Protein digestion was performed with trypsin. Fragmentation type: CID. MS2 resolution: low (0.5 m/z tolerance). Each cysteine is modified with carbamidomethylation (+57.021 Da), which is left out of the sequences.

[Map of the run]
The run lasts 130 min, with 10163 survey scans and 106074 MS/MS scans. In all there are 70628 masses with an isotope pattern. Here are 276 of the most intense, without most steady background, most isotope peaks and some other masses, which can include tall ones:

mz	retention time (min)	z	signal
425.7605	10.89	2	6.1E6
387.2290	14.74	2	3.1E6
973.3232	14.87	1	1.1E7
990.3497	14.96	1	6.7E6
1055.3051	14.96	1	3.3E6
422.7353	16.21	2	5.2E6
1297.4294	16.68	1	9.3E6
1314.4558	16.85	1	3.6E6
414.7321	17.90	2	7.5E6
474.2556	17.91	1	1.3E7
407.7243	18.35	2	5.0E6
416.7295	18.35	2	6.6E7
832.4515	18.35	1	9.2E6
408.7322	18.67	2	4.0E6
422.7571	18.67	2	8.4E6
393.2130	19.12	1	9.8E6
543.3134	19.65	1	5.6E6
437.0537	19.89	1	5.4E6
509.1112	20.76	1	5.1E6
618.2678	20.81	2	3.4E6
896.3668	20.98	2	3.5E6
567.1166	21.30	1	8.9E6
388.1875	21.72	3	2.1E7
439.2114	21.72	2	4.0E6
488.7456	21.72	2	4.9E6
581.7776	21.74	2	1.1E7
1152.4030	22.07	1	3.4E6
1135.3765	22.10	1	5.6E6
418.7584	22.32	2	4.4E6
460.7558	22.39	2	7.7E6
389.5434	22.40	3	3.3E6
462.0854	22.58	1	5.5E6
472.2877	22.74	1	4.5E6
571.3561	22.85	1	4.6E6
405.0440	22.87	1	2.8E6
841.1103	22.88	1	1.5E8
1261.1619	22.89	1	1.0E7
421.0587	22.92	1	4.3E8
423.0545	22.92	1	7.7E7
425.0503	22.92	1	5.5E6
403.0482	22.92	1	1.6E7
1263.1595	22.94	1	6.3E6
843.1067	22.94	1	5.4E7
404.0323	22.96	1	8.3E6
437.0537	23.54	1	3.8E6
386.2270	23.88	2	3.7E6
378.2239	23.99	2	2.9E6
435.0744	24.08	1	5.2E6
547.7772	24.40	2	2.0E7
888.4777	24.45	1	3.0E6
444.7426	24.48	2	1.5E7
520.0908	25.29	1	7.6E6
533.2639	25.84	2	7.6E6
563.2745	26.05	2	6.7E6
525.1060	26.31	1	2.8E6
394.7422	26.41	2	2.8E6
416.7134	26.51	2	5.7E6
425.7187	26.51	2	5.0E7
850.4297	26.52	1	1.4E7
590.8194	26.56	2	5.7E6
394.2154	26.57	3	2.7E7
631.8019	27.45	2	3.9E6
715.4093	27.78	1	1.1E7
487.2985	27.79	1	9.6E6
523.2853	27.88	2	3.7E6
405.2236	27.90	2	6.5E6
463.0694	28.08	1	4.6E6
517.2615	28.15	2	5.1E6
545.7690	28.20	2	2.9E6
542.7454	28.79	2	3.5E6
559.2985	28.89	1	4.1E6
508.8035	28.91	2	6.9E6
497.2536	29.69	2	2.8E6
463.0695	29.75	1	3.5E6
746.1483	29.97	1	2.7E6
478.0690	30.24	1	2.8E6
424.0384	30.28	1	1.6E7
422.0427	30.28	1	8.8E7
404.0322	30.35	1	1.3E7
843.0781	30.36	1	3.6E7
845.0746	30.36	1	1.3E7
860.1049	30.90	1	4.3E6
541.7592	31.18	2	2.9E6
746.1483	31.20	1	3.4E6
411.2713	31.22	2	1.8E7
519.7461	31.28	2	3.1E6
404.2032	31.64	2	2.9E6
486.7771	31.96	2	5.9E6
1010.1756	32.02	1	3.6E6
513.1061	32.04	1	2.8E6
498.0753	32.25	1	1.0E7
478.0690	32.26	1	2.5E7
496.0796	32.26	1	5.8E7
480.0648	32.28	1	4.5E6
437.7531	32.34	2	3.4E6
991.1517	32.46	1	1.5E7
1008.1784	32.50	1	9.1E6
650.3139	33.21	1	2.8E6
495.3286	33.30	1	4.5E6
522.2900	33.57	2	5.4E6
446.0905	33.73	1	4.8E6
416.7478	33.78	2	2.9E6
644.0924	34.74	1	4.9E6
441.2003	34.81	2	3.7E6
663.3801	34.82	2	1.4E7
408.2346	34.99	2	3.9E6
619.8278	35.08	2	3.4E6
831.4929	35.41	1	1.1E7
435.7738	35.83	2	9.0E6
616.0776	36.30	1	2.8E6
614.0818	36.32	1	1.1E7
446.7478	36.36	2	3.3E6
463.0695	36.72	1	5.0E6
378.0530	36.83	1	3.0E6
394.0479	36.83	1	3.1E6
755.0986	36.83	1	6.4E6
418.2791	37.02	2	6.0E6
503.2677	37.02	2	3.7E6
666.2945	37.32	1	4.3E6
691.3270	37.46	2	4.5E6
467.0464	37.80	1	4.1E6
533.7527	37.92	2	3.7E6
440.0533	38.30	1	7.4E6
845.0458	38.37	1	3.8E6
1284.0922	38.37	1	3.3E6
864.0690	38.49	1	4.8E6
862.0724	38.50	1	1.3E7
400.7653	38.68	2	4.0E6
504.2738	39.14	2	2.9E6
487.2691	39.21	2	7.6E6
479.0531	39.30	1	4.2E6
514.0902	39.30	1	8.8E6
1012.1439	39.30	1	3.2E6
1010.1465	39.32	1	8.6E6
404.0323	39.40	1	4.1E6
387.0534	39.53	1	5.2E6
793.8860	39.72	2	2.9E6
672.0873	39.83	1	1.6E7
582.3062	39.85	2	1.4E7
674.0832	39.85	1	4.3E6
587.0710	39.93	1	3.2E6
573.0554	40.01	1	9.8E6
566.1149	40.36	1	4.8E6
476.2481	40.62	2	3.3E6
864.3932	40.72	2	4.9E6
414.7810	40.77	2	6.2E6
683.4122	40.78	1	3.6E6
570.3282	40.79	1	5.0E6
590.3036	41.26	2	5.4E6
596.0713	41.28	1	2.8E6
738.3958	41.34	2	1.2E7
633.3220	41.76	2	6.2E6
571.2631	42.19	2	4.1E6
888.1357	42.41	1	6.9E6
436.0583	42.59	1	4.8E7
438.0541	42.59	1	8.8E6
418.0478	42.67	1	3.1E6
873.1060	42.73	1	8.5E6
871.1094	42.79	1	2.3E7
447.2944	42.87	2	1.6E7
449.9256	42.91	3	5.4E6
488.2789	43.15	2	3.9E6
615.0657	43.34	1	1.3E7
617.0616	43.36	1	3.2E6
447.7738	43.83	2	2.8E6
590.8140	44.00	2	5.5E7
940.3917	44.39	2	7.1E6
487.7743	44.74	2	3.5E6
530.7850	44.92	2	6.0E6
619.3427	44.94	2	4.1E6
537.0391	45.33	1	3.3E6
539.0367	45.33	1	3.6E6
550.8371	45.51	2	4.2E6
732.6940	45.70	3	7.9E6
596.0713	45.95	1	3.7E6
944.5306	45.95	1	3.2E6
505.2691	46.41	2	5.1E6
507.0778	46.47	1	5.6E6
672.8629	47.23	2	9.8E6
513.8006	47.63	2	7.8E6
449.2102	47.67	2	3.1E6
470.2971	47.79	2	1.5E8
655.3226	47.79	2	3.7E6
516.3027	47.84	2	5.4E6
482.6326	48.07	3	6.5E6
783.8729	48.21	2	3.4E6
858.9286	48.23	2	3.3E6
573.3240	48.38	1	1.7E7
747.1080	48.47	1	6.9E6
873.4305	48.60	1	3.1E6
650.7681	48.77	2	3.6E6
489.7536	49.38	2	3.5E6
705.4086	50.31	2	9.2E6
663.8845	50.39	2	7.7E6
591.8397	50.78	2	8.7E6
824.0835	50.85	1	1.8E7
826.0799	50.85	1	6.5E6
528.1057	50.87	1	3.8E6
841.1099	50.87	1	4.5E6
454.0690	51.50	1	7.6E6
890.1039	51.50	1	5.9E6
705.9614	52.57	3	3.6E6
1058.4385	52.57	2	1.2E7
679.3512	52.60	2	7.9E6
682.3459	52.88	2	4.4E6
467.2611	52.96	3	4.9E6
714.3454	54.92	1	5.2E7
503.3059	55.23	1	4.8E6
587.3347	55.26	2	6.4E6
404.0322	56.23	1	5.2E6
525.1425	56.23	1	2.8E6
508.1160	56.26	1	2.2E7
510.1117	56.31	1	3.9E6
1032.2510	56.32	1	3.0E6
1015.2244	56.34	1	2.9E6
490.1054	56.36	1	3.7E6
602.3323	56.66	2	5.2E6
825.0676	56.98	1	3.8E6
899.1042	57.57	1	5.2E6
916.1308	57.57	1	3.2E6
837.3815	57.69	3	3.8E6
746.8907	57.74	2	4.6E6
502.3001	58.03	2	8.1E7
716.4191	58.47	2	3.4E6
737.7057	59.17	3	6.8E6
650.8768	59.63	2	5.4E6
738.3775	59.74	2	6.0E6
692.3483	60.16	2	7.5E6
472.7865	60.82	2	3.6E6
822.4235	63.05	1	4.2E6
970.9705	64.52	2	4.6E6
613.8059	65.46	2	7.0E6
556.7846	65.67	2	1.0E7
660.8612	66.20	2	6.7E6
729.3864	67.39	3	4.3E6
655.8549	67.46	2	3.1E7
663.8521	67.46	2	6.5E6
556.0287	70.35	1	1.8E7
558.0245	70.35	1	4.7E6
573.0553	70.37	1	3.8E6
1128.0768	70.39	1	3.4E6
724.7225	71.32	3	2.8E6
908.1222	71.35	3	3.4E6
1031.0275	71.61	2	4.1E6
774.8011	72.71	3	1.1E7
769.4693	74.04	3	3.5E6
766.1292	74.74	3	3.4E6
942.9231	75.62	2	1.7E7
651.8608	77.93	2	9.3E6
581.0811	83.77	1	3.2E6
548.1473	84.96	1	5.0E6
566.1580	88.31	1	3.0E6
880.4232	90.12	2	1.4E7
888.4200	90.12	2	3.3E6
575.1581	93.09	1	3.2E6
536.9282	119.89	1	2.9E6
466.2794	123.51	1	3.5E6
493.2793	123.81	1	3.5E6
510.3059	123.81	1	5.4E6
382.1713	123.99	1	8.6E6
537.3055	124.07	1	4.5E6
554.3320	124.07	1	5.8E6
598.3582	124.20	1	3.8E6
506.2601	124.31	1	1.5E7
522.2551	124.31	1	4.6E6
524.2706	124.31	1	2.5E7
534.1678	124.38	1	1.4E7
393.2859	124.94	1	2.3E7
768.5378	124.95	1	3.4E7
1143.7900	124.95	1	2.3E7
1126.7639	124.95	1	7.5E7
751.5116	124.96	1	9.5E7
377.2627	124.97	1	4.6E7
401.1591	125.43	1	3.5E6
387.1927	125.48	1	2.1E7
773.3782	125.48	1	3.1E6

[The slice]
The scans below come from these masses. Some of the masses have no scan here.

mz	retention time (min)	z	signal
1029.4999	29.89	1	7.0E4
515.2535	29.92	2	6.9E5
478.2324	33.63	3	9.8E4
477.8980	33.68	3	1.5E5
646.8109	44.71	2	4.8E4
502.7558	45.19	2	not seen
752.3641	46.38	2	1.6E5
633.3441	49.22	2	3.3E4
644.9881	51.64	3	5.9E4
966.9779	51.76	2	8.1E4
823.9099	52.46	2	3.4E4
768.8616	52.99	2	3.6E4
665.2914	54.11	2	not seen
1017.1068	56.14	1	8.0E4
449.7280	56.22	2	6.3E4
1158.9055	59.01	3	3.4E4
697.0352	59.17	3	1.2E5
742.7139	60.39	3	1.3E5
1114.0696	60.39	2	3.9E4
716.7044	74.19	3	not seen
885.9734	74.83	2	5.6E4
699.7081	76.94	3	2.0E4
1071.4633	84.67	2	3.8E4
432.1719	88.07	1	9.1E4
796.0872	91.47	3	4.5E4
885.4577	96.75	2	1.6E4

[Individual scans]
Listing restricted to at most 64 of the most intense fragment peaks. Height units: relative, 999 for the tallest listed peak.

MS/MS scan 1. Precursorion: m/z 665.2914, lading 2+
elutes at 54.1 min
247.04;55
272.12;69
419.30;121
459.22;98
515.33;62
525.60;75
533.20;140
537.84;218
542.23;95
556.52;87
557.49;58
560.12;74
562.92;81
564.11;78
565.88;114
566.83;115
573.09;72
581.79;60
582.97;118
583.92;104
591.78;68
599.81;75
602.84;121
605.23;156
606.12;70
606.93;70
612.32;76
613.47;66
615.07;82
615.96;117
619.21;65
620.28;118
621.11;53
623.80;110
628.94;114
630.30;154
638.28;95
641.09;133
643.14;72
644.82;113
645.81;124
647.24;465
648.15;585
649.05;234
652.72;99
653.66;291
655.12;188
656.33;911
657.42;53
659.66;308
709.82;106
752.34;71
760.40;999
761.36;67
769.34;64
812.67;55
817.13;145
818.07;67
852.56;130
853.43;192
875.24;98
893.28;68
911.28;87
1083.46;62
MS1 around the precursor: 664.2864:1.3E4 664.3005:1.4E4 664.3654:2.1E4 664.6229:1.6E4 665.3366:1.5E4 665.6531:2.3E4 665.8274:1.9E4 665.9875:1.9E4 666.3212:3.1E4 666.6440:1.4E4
Peaks accounted for:
272.12: y2 +PR
419.30: y3 +F
605.23: y5 +GE
752.34: y6 +F
853.43: y7 +T
1083.46: y9 +TE
542.23: y9 2+
599.81: y10 2+ +D
247.04: b2 +MD
911.28: b8
459.22: b4-H2O
560.12: b5-H2O
893.28: b8-H2O
656.33: precursor-H2O 2+
606.12: y5 isotope
Putative peptide: MDTETFGEFPR [90%]

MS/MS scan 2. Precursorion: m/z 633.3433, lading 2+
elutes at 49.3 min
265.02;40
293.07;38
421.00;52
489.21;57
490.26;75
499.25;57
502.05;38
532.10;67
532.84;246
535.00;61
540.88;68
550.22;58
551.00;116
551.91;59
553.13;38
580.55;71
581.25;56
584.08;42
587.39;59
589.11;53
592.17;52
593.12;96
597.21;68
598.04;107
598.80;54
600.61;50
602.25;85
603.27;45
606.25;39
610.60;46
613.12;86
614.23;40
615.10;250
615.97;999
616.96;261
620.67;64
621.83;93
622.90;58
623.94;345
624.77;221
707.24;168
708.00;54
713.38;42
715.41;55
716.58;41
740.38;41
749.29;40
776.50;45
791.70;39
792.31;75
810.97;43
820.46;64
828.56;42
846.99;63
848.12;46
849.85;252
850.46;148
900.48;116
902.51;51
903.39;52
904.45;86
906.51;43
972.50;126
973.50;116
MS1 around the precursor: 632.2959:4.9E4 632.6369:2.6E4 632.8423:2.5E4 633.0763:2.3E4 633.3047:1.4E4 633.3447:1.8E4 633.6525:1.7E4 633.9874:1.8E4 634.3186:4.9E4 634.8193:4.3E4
Peaks accounted for:
489.21: y4
602.25: y5 +I
715.41: y6 +L
828.56: y7 +L
972.50: y9 +GS
293.07: b2 +YE
550.22: b5 +GSL
776.50: b7 +LI
265.02: a2
623.94: precursor-H2O 2+
Putative peptide: YEGSLLIVENK selected as M+1 [80%]; anything else [20%]

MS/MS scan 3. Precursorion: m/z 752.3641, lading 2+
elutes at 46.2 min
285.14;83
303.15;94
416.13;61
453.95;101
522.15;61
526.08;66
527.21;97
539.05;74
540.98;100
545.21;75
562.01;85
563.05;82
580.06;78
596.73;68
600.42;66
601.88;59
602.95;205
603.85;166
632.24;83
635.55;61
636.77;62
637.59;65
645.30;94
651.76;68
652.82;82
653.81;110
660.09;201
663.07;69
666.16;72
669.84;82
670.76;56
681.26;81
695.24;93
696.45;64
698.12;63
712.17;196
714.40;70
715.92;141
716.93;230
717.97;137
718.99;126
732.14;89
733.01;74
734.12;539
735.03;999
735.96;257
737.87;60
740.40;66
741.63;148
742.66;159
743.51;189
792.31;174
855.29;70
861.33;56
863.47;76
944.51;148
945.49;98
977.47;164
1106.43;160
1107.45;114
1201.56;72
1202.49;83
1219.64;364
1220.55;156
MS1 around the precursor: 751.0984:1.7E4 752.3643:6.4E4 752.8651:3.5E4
Peaks accounted for:
303.15: y3 +GAR
416.13: y4 +L
545.21: y5 +E
632.24: y6 +S
792.31: y7 +C
863.47: y8 +A
977.47: y9 +N
1106.43: y10 +E
1219.64: y11 +L
660.09: y12 2+ +V
285.14: b3 +NAV
527.21: b5 +LE
712.17: b7 +NA
1202.49: y11-NH3
855.29: b8-NH3
695.24: b7-NH3 or y13 2+
743.51: precursor-H2O 2+
1107.45: y10 isotope
1220.55: y11 isotope
Putative peptide: NAVLENACSELGAR [99%]

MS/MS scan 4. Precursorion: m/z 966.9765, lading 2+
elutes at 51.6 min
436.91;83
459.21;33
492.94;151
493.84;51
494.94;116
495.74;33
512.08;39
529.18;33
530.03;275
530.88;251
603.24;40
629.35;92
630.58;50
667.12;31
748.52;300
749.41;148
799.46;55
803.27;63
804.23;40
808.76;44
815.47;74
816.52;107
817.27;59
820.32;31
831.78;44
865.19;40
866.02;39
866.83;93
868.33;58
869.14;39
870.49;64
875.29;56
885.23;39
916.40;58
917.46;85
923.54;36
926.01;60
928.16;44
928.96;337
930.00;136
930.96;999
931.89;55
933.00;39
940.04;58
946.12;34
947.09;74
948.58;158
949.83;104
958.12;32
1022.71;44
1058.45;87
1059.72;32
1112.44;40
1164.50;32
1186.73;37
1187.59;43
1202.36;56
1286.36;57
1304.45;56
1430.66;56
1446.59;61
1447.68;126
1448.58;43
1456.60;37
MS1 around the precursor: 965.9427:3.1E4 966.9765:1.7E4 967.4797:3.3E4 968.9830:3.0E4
Peaks accounted for:
459.21: y4
629.35: y6 +AV
799.46: y8 +AV
870.49: y9 +A
1058.45: y11 +ST
530.03: y11 2+
1186.73: y12 +Q
1430.66: y14 +DE
875.29: b9
1304.45: b14
1286.36: b14-H2O
1456.60: b16-H2O
1446.59: a16
Putative peptide: GSSAAEDEQSTAAVAVQLAK [90%]

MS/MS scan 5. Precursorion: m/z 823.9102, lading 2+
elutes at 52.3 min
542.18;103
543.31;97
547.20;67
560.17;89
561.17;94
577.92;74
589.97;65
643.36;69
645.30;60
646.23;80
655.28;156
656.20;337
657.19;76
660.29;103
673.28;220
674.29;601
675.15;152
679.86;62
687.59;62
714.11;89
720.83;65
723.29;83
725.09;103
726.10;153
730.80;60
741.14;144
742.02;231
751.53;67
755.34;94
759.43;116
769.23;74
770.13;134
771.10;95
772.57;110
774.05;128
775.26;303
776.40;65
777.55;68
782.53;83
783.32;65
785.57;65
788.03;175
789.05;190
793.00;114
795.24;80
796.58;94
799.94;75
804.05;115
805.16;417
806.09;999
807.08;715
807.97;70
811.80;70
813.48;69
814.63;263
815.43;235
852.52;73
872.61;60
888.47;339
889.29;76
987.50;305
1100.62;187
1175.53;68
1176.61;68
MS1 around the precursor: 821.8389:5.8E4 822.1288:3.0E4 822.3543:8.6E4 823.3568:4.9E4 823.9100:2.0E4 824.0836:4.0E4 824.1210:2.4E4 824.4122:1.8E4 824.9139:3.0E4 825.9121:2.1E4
Peaks accounted for:
775.26: y7
888.47: y8 +L
987.50: y9 +V
1100.62: y10 +L
547.20: b5
759.43: b7 +LV
872.61: b8 +L
660.29: y6 or b6
776.40: y7 isotope
889.29: y8 isotope
Putative peptide: TQSMVLVLDNDNAAR [90%]

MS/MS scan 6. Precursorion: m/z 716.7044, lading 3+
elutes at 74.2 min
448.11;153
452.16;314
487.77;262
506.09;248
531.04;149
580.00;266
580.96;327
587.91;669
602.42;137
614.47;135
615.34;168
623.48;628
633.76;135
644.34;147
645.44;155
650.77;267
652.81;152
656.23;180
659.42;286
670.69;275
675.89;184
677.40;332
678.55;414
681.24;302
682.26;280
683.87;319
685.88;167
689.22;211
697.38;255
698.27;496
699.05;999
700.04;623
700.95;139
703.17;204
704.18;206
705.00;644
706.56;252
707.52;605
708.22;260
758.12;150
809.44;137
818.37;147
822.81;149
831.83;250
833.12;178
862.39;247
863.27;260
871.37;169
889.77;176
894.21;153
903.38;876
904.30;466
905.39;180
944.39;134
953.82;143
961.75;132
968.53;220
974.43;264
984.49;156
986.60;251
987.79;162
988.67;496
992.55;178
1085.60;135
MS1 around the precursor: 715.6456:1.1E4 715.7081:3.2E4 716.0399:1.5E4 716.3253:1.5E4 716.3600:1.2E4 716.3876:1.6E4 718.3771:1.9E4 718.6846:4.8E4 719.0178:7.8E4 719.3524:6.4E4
Peaks accounted for:
448.11: y4
903.38: y8
452.16: y8 2+
974.43: y9 +A
644.34: y12 2+ +TVL
831.83: y15 2+ +YVL
968.53: y18 2+ +SEG
587.91: b11 2+
623.48: b12 2+ +A
904.30: y8 isotope
Putative peptide: LVSEGYVLTVLAPNDEAMAR [90%]

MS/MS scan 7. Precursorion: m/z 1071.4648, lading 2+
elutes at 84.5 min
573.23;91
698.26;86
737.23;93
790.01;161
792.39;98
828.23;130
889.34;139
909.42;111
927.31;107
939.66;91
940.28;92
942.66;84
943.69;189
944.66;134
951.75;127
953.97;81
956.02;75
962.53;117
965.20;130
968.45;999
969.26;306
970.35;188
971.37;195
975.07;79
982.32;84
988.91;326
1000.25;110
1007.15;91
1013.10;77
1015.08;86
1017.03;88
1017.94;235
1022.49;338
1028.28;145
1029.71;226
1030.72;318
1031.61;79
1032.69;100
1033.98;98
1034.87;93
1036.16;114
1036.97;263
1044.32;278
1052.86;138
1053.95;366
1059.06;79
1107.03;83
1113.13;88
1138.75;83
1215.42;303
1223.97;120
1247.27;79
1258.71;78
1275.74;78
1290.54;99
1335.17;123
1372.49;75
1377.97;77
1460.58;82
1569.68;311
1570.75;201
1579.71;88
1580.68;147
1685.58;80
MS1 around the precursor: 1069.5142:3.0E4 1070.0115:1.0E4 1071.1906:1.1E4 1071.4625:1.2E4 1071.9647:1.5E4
Peaks accounted for:
698.26: y5
971.37: y7 +SW
1215.42: y9 +DE
1569.68: y13
1036.16: y17 2+
573.23: b5
828.23: b8 +PAS
927.31: b9 +V
1258.71: b12 +DES
909.42: b9-H2O
1570.75: y13 isotope
Putative peptide: AWEADPASVDESWDNFFR [90%]

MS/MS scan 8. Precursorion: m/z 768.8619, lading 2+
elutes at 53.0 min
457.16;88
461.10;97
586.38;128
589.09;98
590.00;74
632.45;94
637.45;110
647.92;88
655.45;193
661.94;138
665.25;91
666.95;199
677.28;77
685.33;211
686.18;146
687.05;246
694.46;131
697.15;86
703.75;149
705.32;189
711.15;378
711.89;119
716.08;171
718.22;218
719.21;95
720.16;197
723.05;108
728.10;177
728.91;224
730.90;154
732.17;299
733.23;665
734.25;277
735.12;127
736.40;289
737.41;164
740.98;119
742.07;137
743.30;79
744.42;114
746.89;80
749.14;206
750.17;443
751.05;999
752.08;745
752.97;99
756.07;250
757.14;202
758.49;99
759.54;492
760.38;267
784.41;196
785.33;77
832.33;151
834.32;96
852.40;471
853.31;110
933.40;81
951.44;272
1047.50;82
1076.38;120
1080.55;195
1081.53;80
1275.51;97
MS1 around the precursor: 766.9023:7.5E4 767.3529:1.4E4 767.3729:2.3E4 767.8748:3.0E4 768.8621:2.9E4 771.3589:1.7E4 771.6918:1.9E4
Peaks accounted for:
705.32: y6
852.40: y7 +F
951.44: y8 +V
1080.55: y9 +E
647.92: y11 2+ +DV
457.16: b4
586.38: b5 +E
685.33: b6 +V
832.33: b7 +F
1076.38: b9 +ED
1275.51: b11 +AQ
759.54: precursor-H2O 2+
853.31: y7 isotope
1081.53: y9 isotope
Putative peptide: LEDVEVFEDAQSR [99%]

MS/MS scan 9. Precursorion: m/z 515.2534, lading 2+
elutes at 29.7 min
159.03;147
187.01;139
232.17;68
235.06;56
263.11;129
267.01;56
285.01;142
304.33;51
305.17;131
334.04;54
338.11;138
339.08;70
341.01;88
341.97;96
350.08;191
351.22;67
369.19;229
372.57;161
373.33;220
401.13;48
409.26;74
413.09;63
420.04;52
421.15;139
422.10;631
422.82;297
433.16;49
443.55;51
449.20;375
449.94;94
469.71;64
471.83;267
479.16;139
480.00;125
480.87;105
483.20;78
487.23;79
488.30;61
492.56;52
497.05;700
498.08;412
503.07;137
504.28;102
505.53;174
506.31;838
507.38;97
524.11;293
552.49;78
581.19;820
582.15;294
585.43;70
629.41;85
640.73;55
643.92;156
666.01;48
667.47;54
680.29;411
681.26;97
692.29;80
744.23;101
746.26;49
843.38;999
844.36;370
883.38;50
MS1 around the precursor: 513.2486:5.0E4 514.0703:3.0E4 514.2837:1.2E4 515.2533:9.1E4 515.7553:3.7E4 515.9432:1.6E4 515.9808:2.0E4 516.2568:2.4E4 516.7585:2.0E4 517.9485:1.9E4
Peaks accounted for:
338.11: y2 +YR
524.11: y4 +GE
581.19: y5 +G
680.29: y6 +V
843.38: y7 +Y
422.10: y7 2+
471.83: y8 2+ +V
187.01: b2 +SV
350.08: b3 +Y
449.20: b4 +V
692.29: b7 +GGE
159.03: a2
421.15: a4
506.31: precursor-H2O 2+
582.15: y5 isotope
681.26: y6 isotope
844.36: y7 isotope
Putative peptide: SVYVGGEYR [90%]

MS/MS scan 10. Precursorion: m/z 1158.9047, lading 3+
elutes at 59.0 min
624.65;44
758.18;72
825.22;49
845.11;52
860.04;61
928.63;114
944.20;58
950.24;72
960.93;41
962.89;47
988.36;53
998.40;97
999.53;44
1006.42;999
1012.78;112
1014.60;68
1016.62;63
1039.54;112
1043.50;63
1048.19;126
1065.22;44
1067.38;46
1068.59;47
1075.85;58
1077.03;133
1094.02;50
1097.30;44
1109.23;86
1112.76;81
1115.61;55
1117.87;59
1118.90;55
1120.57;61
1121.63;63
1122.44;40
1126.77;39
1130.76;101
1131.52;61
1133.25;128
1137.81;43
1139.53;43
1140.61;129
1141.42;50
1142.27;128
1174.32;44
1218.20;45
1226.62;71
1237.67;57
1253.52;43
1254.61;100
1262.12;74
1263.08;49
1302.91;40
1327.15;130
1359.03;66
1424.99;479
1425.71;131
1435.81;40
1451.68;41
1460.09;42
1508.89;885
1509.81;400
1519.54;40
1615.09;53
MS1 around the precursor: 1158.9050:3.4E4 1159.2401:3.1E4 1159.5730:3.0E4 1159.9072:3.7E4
Peaks accounted for:
1130.76: y11
928.63: y18 2+
1012.78: y20 2+ +PA
1048.19: y21 2+ +A
1112.76: y22 2+ +E
1226.62: y24 2+ +EV
1262.12: y25 2+ +A
1424.99: y28 2+ +PVE
1508.89: y30 2+ +PA
1006.42: y30 3+
1451.68: b14
Putative peptide: TEEVPAPVEAEVEAPAPVEVEATKEDAPAAAETK [90%]

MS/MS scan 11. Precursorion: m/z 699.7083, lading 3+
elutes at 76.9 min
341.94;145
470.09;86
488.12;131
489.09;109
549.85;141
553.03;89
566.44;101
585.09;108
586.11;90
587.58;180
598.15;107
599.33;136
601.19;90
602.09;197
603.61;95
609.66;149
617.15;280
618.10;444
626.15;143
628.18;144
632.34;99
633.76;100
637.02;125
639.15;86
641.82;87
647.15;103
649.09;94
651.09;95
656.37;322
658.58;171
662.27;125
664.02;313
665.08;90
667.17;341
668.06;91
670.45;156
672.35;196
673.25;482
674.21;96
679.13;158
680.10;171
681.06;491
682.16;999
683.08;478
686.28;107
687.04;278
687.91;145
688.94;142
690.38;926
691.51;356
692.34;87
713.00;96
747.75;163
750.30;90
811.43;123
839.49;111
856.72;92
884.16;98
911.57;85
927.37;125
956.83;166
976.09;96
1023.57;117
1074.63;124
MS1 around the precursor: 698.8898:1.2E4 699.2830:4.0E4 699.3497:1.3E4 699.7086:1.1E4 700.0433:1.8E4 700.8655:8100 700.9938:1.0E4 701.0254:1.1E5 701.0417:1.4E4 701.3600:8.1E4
Peaks accounted for:
673.25: y6
1074.63: y9 +QCL
587.58: y10 2+ +V
750.30: y13 2+ +VNL
811.43: b9
1023.57: b11 +LV
656.37: b13 2+ +QC
713.00: b14 2+ +L
674.21: y6 isotope
Putative peptide: IAALSAAVNLVQCLPTNADR [90%]

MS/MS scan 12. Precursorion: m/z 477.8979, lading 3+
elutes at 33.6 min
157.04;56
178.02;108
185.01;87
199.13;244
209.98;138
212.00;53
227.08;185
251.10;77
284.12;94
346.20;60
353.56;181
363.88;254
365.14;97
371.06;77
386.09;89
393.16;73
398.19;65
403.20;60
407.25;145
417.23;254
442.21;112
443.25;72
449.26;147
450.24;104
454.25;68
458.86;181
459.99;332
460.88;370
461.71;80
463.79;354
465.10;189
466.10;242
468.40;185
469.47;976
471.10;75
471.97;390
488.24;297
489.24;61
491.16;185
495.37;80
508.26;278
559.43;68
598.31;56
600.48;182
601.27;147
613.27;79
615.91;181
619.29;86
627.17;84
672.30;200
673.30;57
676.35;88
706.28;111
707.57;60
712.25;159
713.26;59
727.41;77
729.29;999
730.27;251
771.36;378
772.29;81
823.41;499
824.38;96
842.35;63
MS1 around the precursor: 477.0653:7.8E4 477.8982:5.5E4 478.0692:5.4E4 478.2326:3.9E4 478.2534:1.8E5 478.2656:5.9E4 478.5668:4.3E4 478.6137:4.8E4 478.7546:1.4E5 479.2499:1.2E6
Peaks accounted for:
417.23: y4
488.24: y5 +A
619.29: y6 +M
706.28: y7 +S
353.56: y7 2+
393.16: b4
613.27: b6 +GY
363.88: b7 2+ +L
407.25: b8 2+ +S
508.26: b10 2+ +MA
157.04: y1-H2O
398.19: b8-H2O 2+
463.79: b9-H2O 2+
471.97: precursor-H2O 3+
489.24: y5 isotope
Putative peptide: HTGPGYLSMANAGR [99%]

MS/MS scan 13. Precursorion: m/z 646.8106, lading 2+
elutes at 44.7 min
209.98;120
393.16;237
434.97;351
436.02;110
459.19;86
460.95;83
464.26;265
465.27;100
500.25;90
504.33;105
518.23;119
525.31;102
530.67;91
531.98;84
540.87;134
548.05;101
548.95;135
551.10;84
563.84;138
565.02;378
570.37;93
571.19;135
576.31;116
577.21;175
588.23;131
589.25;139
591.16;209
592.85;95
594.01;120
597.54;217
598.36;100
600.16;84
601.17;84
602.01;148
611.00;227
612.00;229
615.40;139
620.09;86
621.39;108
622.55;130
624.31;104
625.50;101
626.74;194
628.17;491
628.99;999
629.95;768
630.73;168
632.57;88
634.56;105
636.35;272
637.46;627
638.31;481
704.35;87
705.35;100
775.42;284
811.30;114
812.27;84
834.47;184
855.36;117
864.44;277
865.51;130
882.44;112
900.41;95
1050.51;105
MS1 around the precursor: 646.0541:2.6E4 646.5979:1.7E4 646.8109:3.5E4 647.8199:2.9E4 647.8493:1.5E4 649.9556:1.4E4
Peaks accounted for:
393.16: y3 +SMR
464.26: y4 +A
577.21: y5 +I
705.35: y6 +Q
834.47: y7 +E
1050.51: y9 +SE
459.19: b4
588.23: b5 +E
900.41: b8 +QIA
811.30: b7-H2O
882.44: b8-H2O
637.46: precursor-H2O 2+
465.27: y4 isotope
Putative peptide: ELSEEQIASMR [99%]

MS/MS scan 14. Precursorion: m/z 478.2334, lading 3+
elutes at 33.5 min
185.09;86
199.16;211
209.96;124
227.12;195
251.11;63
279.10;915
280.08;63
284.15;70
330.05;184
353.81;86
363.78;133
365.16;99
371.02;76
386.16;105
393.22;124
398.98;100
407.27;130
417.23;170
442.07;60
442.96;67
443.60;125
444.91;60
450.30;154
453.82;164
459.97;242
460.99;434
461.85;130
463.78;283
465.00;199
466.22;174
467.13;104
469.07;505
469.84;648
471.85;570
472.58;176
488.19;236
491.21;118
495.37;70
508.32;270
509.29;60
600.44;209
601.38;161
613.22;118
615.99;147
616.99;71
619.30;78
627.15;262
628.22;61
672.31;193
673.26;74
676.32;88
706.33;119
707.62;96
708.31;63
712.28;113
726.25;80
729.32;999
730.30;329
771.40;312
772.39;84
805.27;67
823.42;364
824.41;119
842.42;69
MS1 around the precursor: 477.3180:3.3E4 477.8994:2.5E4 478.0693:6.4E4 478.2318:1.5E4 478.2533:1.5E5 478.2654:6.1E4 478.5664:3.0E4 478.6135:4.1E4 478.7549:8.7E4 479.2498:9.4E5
Peaks accounted for:
417.23: y4
488.19: y5 +A
619.30: y6 +M
706.33: y7 +S
353.81: y7 2+
393.22: b4
450.30: b5 +G
613.22: b6 +Y
726.25: b7 +L
363.78: b7 2+
407.27: b8 2+ +S
508.32: b10 2+ +MA
708.31: b7-H2O
471.85: precursor-H2O 3+
Putative peptide: HTGPGYLSMANAGR selected as M+1 [99%]

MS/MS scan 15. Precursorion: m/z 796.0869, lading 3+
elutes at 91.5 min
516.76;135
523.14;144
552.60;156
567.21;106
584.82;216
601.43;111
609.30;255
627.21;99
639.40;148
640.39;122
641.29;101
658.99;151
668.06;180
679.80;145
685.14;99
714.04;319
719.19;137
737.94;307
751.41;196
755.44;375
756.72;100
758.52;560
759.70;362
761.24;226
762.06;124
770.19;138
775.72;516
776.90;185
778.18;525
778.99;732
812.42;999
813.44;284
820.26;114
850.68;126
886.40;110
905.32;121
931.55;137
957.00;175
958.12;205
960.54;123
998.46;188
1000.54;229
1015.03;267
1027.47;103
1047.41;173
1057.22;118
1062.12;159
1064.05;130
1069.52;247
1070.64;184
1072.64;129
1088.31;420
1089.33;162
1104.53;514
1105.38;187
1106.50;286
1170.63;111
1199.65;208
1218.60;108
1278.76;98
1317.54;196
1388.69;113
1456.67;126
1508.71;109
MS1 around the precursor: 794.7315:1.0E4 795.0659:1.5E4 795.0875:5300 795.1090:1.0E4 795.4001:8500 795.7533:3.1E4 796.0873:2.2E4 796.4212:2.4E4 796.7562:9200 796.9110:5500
Peaks accounted for:
640.39: y6
755.44: y7 +D
812.42: y8 +G
998.46: y10 +SV
1069.52: y11 +A
584.82: y12 2+ +V
1508.71: y16
957.00: y20 2+
1088.31: y22 2+ +FD
758.52: y23 3+ +P
601.43: b6
1047.41: b10
1104.53: b11 +G
609.30: b12 2+ +I
658.99: b13 2+ +V
737.94: b15 2+ +AS
813.44: y8 isotope
1105.38: b11 isotope
Putative peptide: LPFDAGFEAVGIVASVGDAVSHVK selected as M+1 [99%]

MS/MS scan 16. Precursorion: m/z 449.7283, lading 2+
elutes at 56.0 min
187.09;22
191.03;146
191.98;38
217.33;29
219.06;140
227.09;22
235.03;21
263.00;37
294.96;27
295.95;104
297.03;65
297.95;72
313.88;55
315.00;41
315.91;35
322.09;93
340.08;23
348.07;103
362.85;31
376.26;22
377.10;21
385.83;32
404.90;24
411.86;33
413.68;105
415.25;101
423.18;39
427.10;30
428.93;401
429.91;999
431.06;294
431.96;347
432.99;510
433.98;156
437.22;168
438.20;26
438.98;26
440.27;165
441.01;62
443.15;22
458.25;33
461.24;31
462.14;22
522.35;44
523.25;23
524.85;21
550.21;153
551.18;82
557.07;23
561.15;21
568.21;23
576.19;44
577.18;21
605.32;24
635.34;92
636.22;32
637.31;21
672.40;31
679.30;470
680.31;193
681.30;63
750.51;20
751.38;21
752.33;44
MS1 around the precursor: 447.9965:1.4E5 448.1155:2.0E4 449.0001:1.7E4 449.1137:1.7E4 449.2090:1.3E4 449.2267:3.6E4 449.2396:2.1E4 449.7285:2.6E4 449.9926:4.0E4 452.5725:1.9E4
Peaks accounted for:
322.09: y2 +FR
437.22: y3 +D
550.21: y4 +L
679.30: y5 +E
413.68: y6 2+ +F
219.06: b2 +AF
348.07: b3 +E
461.24: b4 +L
576.19: b5 +D
443.15: b4-H2O
191.03: a2
440.27: precursor-H2O 2+
438.20: y3 isotope
577.18: b5 isotope
680.31: y5 isotope
Putative peptide: AFELDFR selected as M+1 [95%]

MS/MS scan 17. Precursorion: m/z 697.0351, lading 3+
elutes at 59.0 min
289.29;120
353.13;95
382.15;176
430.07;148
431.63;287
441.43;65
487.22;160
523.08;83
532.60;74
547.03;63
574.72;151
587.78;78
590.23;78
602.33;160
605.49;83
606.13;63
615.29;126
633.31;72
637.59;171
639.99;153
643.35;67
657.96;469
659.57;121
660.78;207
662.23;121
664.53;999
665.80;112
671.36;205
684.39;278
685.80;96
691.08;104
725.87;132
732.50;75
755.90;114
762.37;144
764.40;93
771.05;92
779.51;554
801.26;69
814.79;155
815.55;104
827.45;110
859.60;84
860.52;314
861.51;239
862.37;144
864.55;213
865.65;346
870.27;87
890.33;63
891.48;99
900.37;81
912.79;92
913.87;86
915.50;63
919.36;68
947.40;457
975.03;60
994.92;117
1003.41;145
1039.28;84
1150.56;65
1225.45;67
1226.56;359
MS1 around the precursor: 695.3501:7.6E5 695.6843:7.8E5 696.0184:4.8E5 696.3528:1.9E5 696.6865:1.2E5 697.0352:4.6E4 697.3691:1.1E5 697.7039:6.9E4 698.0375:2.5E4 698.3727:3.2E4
Peaks accounted for:
289.29: y3 +GGR
633.31: y6 +TDK
762.37: y7 +E
665.80: y13 2+
814.79: y17 2+
865.65: y18 2+ +T
947.40: y19 2+ +Y
664.53: b14 2+
684.39: b7-H2O
615.29: y6-H2O or b13 2+
779.51: y16 2+ or b16 2+
691.08: precursor-H2O 3+
Putative peptide: VPYTAGIGLDAIGVETDKGGR [90%]

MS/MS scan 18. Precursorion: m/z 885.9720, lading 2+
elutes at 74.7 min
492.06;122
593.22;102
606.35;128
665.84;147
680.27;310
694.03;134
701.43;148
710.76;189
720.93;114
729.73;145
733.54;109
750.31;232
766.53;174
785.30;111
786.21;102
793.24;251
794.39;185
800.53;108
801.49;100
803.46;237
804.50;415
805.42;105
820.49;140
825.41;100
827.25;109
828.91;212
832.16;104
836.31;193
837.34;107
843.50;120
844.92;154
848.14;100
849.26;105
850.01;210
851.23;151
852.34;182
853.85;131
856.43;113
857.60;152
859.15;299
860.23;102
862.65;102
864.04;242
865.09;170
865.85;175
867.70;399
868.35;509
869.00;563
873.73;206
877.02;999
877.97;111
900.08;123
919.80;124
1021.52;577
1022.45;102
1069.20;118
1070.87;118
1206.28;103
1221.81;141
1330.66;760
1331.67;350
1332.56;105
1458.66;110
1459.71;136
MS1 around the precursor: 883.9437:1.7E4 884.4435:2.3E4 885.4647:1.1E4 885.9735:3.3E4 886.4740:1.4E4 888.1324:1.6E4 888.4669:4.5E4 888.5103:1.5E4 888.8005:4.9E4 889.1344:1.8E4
Peaks accounted for:
492.06: y4
593.22: y5 +T
680.27: y6 +S
793.24: y7 +L
1021.52: y9 +EV
1330.66: y12 +PLV
665.84: y12 2+
1458.66: y13 +Q
750.31: b7
877.02: precursor-H2O 2+
1022.45: y9 isotope
1331.67: y12 isotope
Putative peptide: QAIQPLVEVLSTGMER [99%]

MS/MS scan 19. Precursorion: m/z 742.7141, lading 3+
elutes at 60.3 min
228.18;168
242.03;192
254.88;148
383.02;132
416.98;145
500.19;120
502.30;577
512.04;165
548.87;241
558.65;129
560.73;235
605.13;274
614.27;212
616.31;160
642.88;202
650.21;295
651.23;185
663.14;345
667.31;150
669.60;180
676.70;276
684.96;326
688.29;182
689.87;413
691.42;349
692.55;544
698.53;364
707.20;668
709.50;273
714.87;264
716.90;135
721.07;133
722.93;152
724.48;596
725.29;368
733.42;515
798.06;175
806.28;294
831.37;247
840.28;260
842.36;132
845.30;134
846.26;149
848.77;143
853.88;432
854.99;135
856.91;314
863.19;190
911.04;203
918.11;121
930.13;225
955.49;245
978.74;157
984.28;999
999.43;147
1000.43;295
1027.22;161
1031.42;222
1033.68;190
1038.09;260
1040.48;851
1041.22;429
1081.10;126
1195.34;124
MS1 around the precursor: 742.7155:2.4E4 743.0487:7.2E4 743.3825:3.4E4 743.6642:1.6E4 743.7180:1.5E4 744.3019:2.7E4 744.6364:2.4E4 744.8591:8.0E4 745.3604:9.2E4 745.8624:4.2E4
Peaks accounted for:
502.30: y4
831.37: y7 +DTL
614.27: y11 2+
999.43: b8
500.19: b8 2+
548.87: b9 2+ +P
663.14: b11 2+ +VE
698.53: b12 2+ +A
806.28: b14 2+ +DT
863.19: b15 2+ +L
984.28: b17 2+ +NQ
1040.48: b18 2+ +L
853.88: b15-H2O 2+
911.04: b16-H2O 2+
1031.42: y9 or b18-H2O 2+
Putative peptide: HVIYIEDEPVEADTLNQLK [99%]

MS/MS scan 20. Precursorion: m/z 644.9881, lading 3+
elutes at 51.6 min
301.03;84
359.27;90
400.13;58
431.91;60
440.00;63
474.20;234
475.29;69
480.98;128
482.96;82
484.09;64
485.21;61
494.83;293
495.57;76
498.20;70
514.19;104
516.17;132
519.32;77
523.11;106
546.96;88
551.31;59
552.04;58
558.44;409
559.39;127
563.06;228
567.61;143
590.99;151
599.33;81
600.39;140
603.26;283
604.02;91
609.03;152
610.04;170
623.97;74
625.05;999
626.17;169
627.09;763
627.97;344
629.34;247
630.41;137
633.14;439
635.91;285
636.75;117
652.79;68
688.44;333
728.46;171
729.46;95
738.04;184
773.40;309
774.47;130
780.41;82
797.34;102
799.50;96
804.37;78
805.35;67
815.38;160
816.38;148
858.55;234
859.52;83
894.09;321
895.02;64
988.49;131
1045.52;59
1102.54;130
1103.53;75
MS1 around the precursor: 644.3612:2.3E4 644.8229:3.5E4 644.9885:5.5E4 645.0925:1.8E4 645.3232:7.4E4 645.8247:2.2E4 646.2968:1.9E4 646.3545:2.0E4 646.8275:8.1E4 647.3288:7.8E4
Peaks accounted for:
558.44: y5
629.34: y6 +A
728.46: y7 +V
799.50: y8 +A
780.41: y15 2+
567.61: b12 2+
603.26: b13 2+ +A
652.79: b14 2+ +V
688.44: b15 2+ +A
738.04: b16 2+ +V
858.55: b18 2+ +QL
894.09: b19 2+ +A
1045.52: b11-H2O
559.39: y5 isotope
729.46: y7 isotope
Putative peptide: GSSAAEDEQSTAAVAVQLAK [90%]

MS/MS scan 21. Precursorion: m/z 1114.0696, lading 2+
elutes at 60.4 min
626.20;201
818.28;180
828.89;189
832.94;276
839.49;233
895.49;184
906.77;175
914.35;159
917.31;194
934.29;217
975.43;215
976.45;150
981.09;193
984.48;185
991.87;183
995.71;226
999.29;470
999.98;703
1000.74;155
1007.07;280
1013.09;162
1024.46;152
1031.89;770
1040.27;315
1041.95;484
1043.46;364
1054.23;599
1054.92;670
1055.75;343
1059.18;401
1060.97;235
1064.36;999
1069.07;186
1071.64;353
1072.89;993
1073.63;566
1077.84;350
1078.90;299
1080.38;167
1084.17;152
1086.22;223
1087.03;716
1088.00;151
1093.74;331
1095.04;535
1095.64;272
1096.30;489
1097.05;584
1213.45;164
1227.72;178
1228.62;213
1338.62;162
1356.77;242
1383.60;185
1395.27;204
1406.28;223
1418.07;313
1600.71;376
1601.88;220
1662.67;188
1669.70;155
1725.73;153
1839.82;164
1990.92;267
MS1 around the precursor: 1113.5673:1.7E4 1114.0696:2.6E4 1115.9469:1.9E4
Peaks accounted for:
1227.72: y11
1356.77: y12 +E
1600.71: y14 +ED
995.71: y17 2+ +IYI
626.20: b5
999.29: b8 +EDE
1096.30: b9 +P
1338.62: y12-H2O
1601.88: y14 isotope
Putative peptide: HVIYIEDEPVEADTLNQLK selected as M+1 [80%]; anything else [20%]

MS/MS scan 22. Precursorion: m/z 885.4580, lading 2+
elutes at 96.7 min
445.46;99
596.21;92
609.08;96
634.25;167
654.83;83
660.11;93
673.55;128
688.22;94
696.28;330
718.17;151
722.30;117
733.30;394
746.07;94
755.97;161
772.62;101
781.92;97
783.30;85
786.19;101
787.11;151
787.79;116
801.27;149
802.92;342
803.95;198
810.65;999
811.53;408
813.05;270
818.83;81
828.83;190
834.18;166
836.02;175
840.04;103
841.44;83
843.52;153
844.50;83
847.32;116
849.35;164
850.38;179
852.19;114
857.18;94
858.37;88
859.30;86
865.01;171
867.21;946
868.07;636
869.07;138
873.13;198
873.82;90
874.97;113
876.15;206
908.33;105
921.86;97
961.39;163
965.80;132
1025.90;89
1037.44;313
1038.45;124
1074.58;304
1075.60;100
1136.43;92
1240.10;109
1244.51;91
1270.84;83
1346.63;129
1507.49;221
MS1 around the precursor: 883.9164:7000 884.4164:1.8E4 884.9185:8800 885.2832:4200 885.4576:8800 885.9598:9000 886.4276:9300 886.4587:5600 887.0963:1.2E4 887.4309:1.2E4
Peaks accounted for:
609.08: y5
696.28: y6 +S
908.33: y8 +VL
1037.44: y9 +E
1136.43: y10 +V
1346.63: y12 +PL
634.25: b6
733.30: b7 +V
961.39: b9 +EV
1074.58: b10 +L
1038.45: y9 isotope
1075.60: b10 isotope
Putative peptide: (pyro)-QAIQPLVEVLSTGM(ox)ER [90%]

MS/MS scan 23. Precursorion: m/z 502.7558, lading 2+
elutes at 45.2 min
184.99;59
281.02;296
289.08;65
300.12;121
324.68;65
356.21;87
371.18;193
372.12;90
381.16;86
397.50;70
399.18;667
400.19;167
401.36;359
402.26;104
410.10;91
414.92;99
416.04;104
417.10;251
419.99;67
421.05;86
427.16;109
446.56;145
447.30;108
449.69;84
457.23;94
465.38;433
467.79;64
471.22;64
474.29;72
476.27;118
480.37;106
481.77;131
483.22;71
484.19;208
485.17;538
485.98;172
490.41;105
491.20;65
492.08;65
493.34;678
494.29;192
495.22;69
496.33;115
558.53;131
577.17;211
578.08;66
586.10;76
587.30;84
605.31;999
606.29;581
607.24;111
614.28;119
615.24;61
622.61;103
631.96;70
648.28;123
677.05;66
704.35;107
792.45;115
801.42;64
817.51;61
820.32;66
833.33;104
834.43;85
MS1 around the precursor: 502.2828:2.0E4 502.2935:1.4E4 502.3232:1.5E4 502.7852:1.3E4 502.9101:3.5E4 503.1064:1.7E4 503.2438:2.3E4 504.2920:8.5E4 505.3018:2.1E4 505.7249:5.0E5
Peaks accounted for: -
Putative peptide: no peptide assigned

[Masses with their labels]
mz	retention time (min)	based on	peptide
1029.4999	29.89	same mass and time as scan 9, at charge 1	SVYVGGEYR
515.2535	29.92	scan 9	SVYVGGEYR
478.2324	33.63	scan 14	HTGPGYLSMANAGR selected as M+1
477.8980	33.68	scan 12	HTGPGYLSMANAGR
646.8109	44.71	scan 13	ELSEEQIASMR
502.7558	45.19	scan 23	unassigned
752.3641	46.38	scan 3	NAVLENACSELGAR
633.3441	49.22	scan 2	YEGSLLIVENK selected as M+1 (uncertain)
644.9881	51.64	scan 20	GSSAAEDEQSTAAVAVQLAK
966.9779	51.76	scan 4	GSSAAEDEQSTAAVAVQLAK
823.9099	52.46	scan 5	TQSMVLVLDNDNAAR
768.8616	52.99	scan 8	LEDVEVFEDAQSR
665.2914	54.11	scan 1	MDTETFGEFPR
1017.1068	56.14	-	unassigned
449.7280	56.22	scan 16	AFELDFR selected as M+1
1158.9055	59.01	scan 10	TEEVPAPVEAEVEAPAPVEVEATKEDAPAAAETK
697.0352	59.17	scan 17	VPYTAGIGLDAIGVETDKGGR
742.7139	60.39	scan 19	HVIYIEDEPVEADTLNQLK
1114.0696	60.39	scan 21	HVIYIEDEPVEADTLNQLK selected as M+1 (uncertain)
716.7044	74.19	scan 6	LVSEGYVLTVLAPNDEAMAR
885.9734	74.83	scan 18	QAIQPLVEVLSTGMER
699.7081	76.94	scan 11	IAALSAAVNLVQCLPTNADR
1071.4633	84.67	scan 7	AWEADPASVDESWDNFFR
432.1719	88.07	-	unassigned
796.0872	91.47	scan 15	LPFDAGFEAVGIVASVGDAVSHVK selected as M+1
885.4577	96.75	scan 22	(pyro)-QAIQPLVEVLSTGM(ox)ER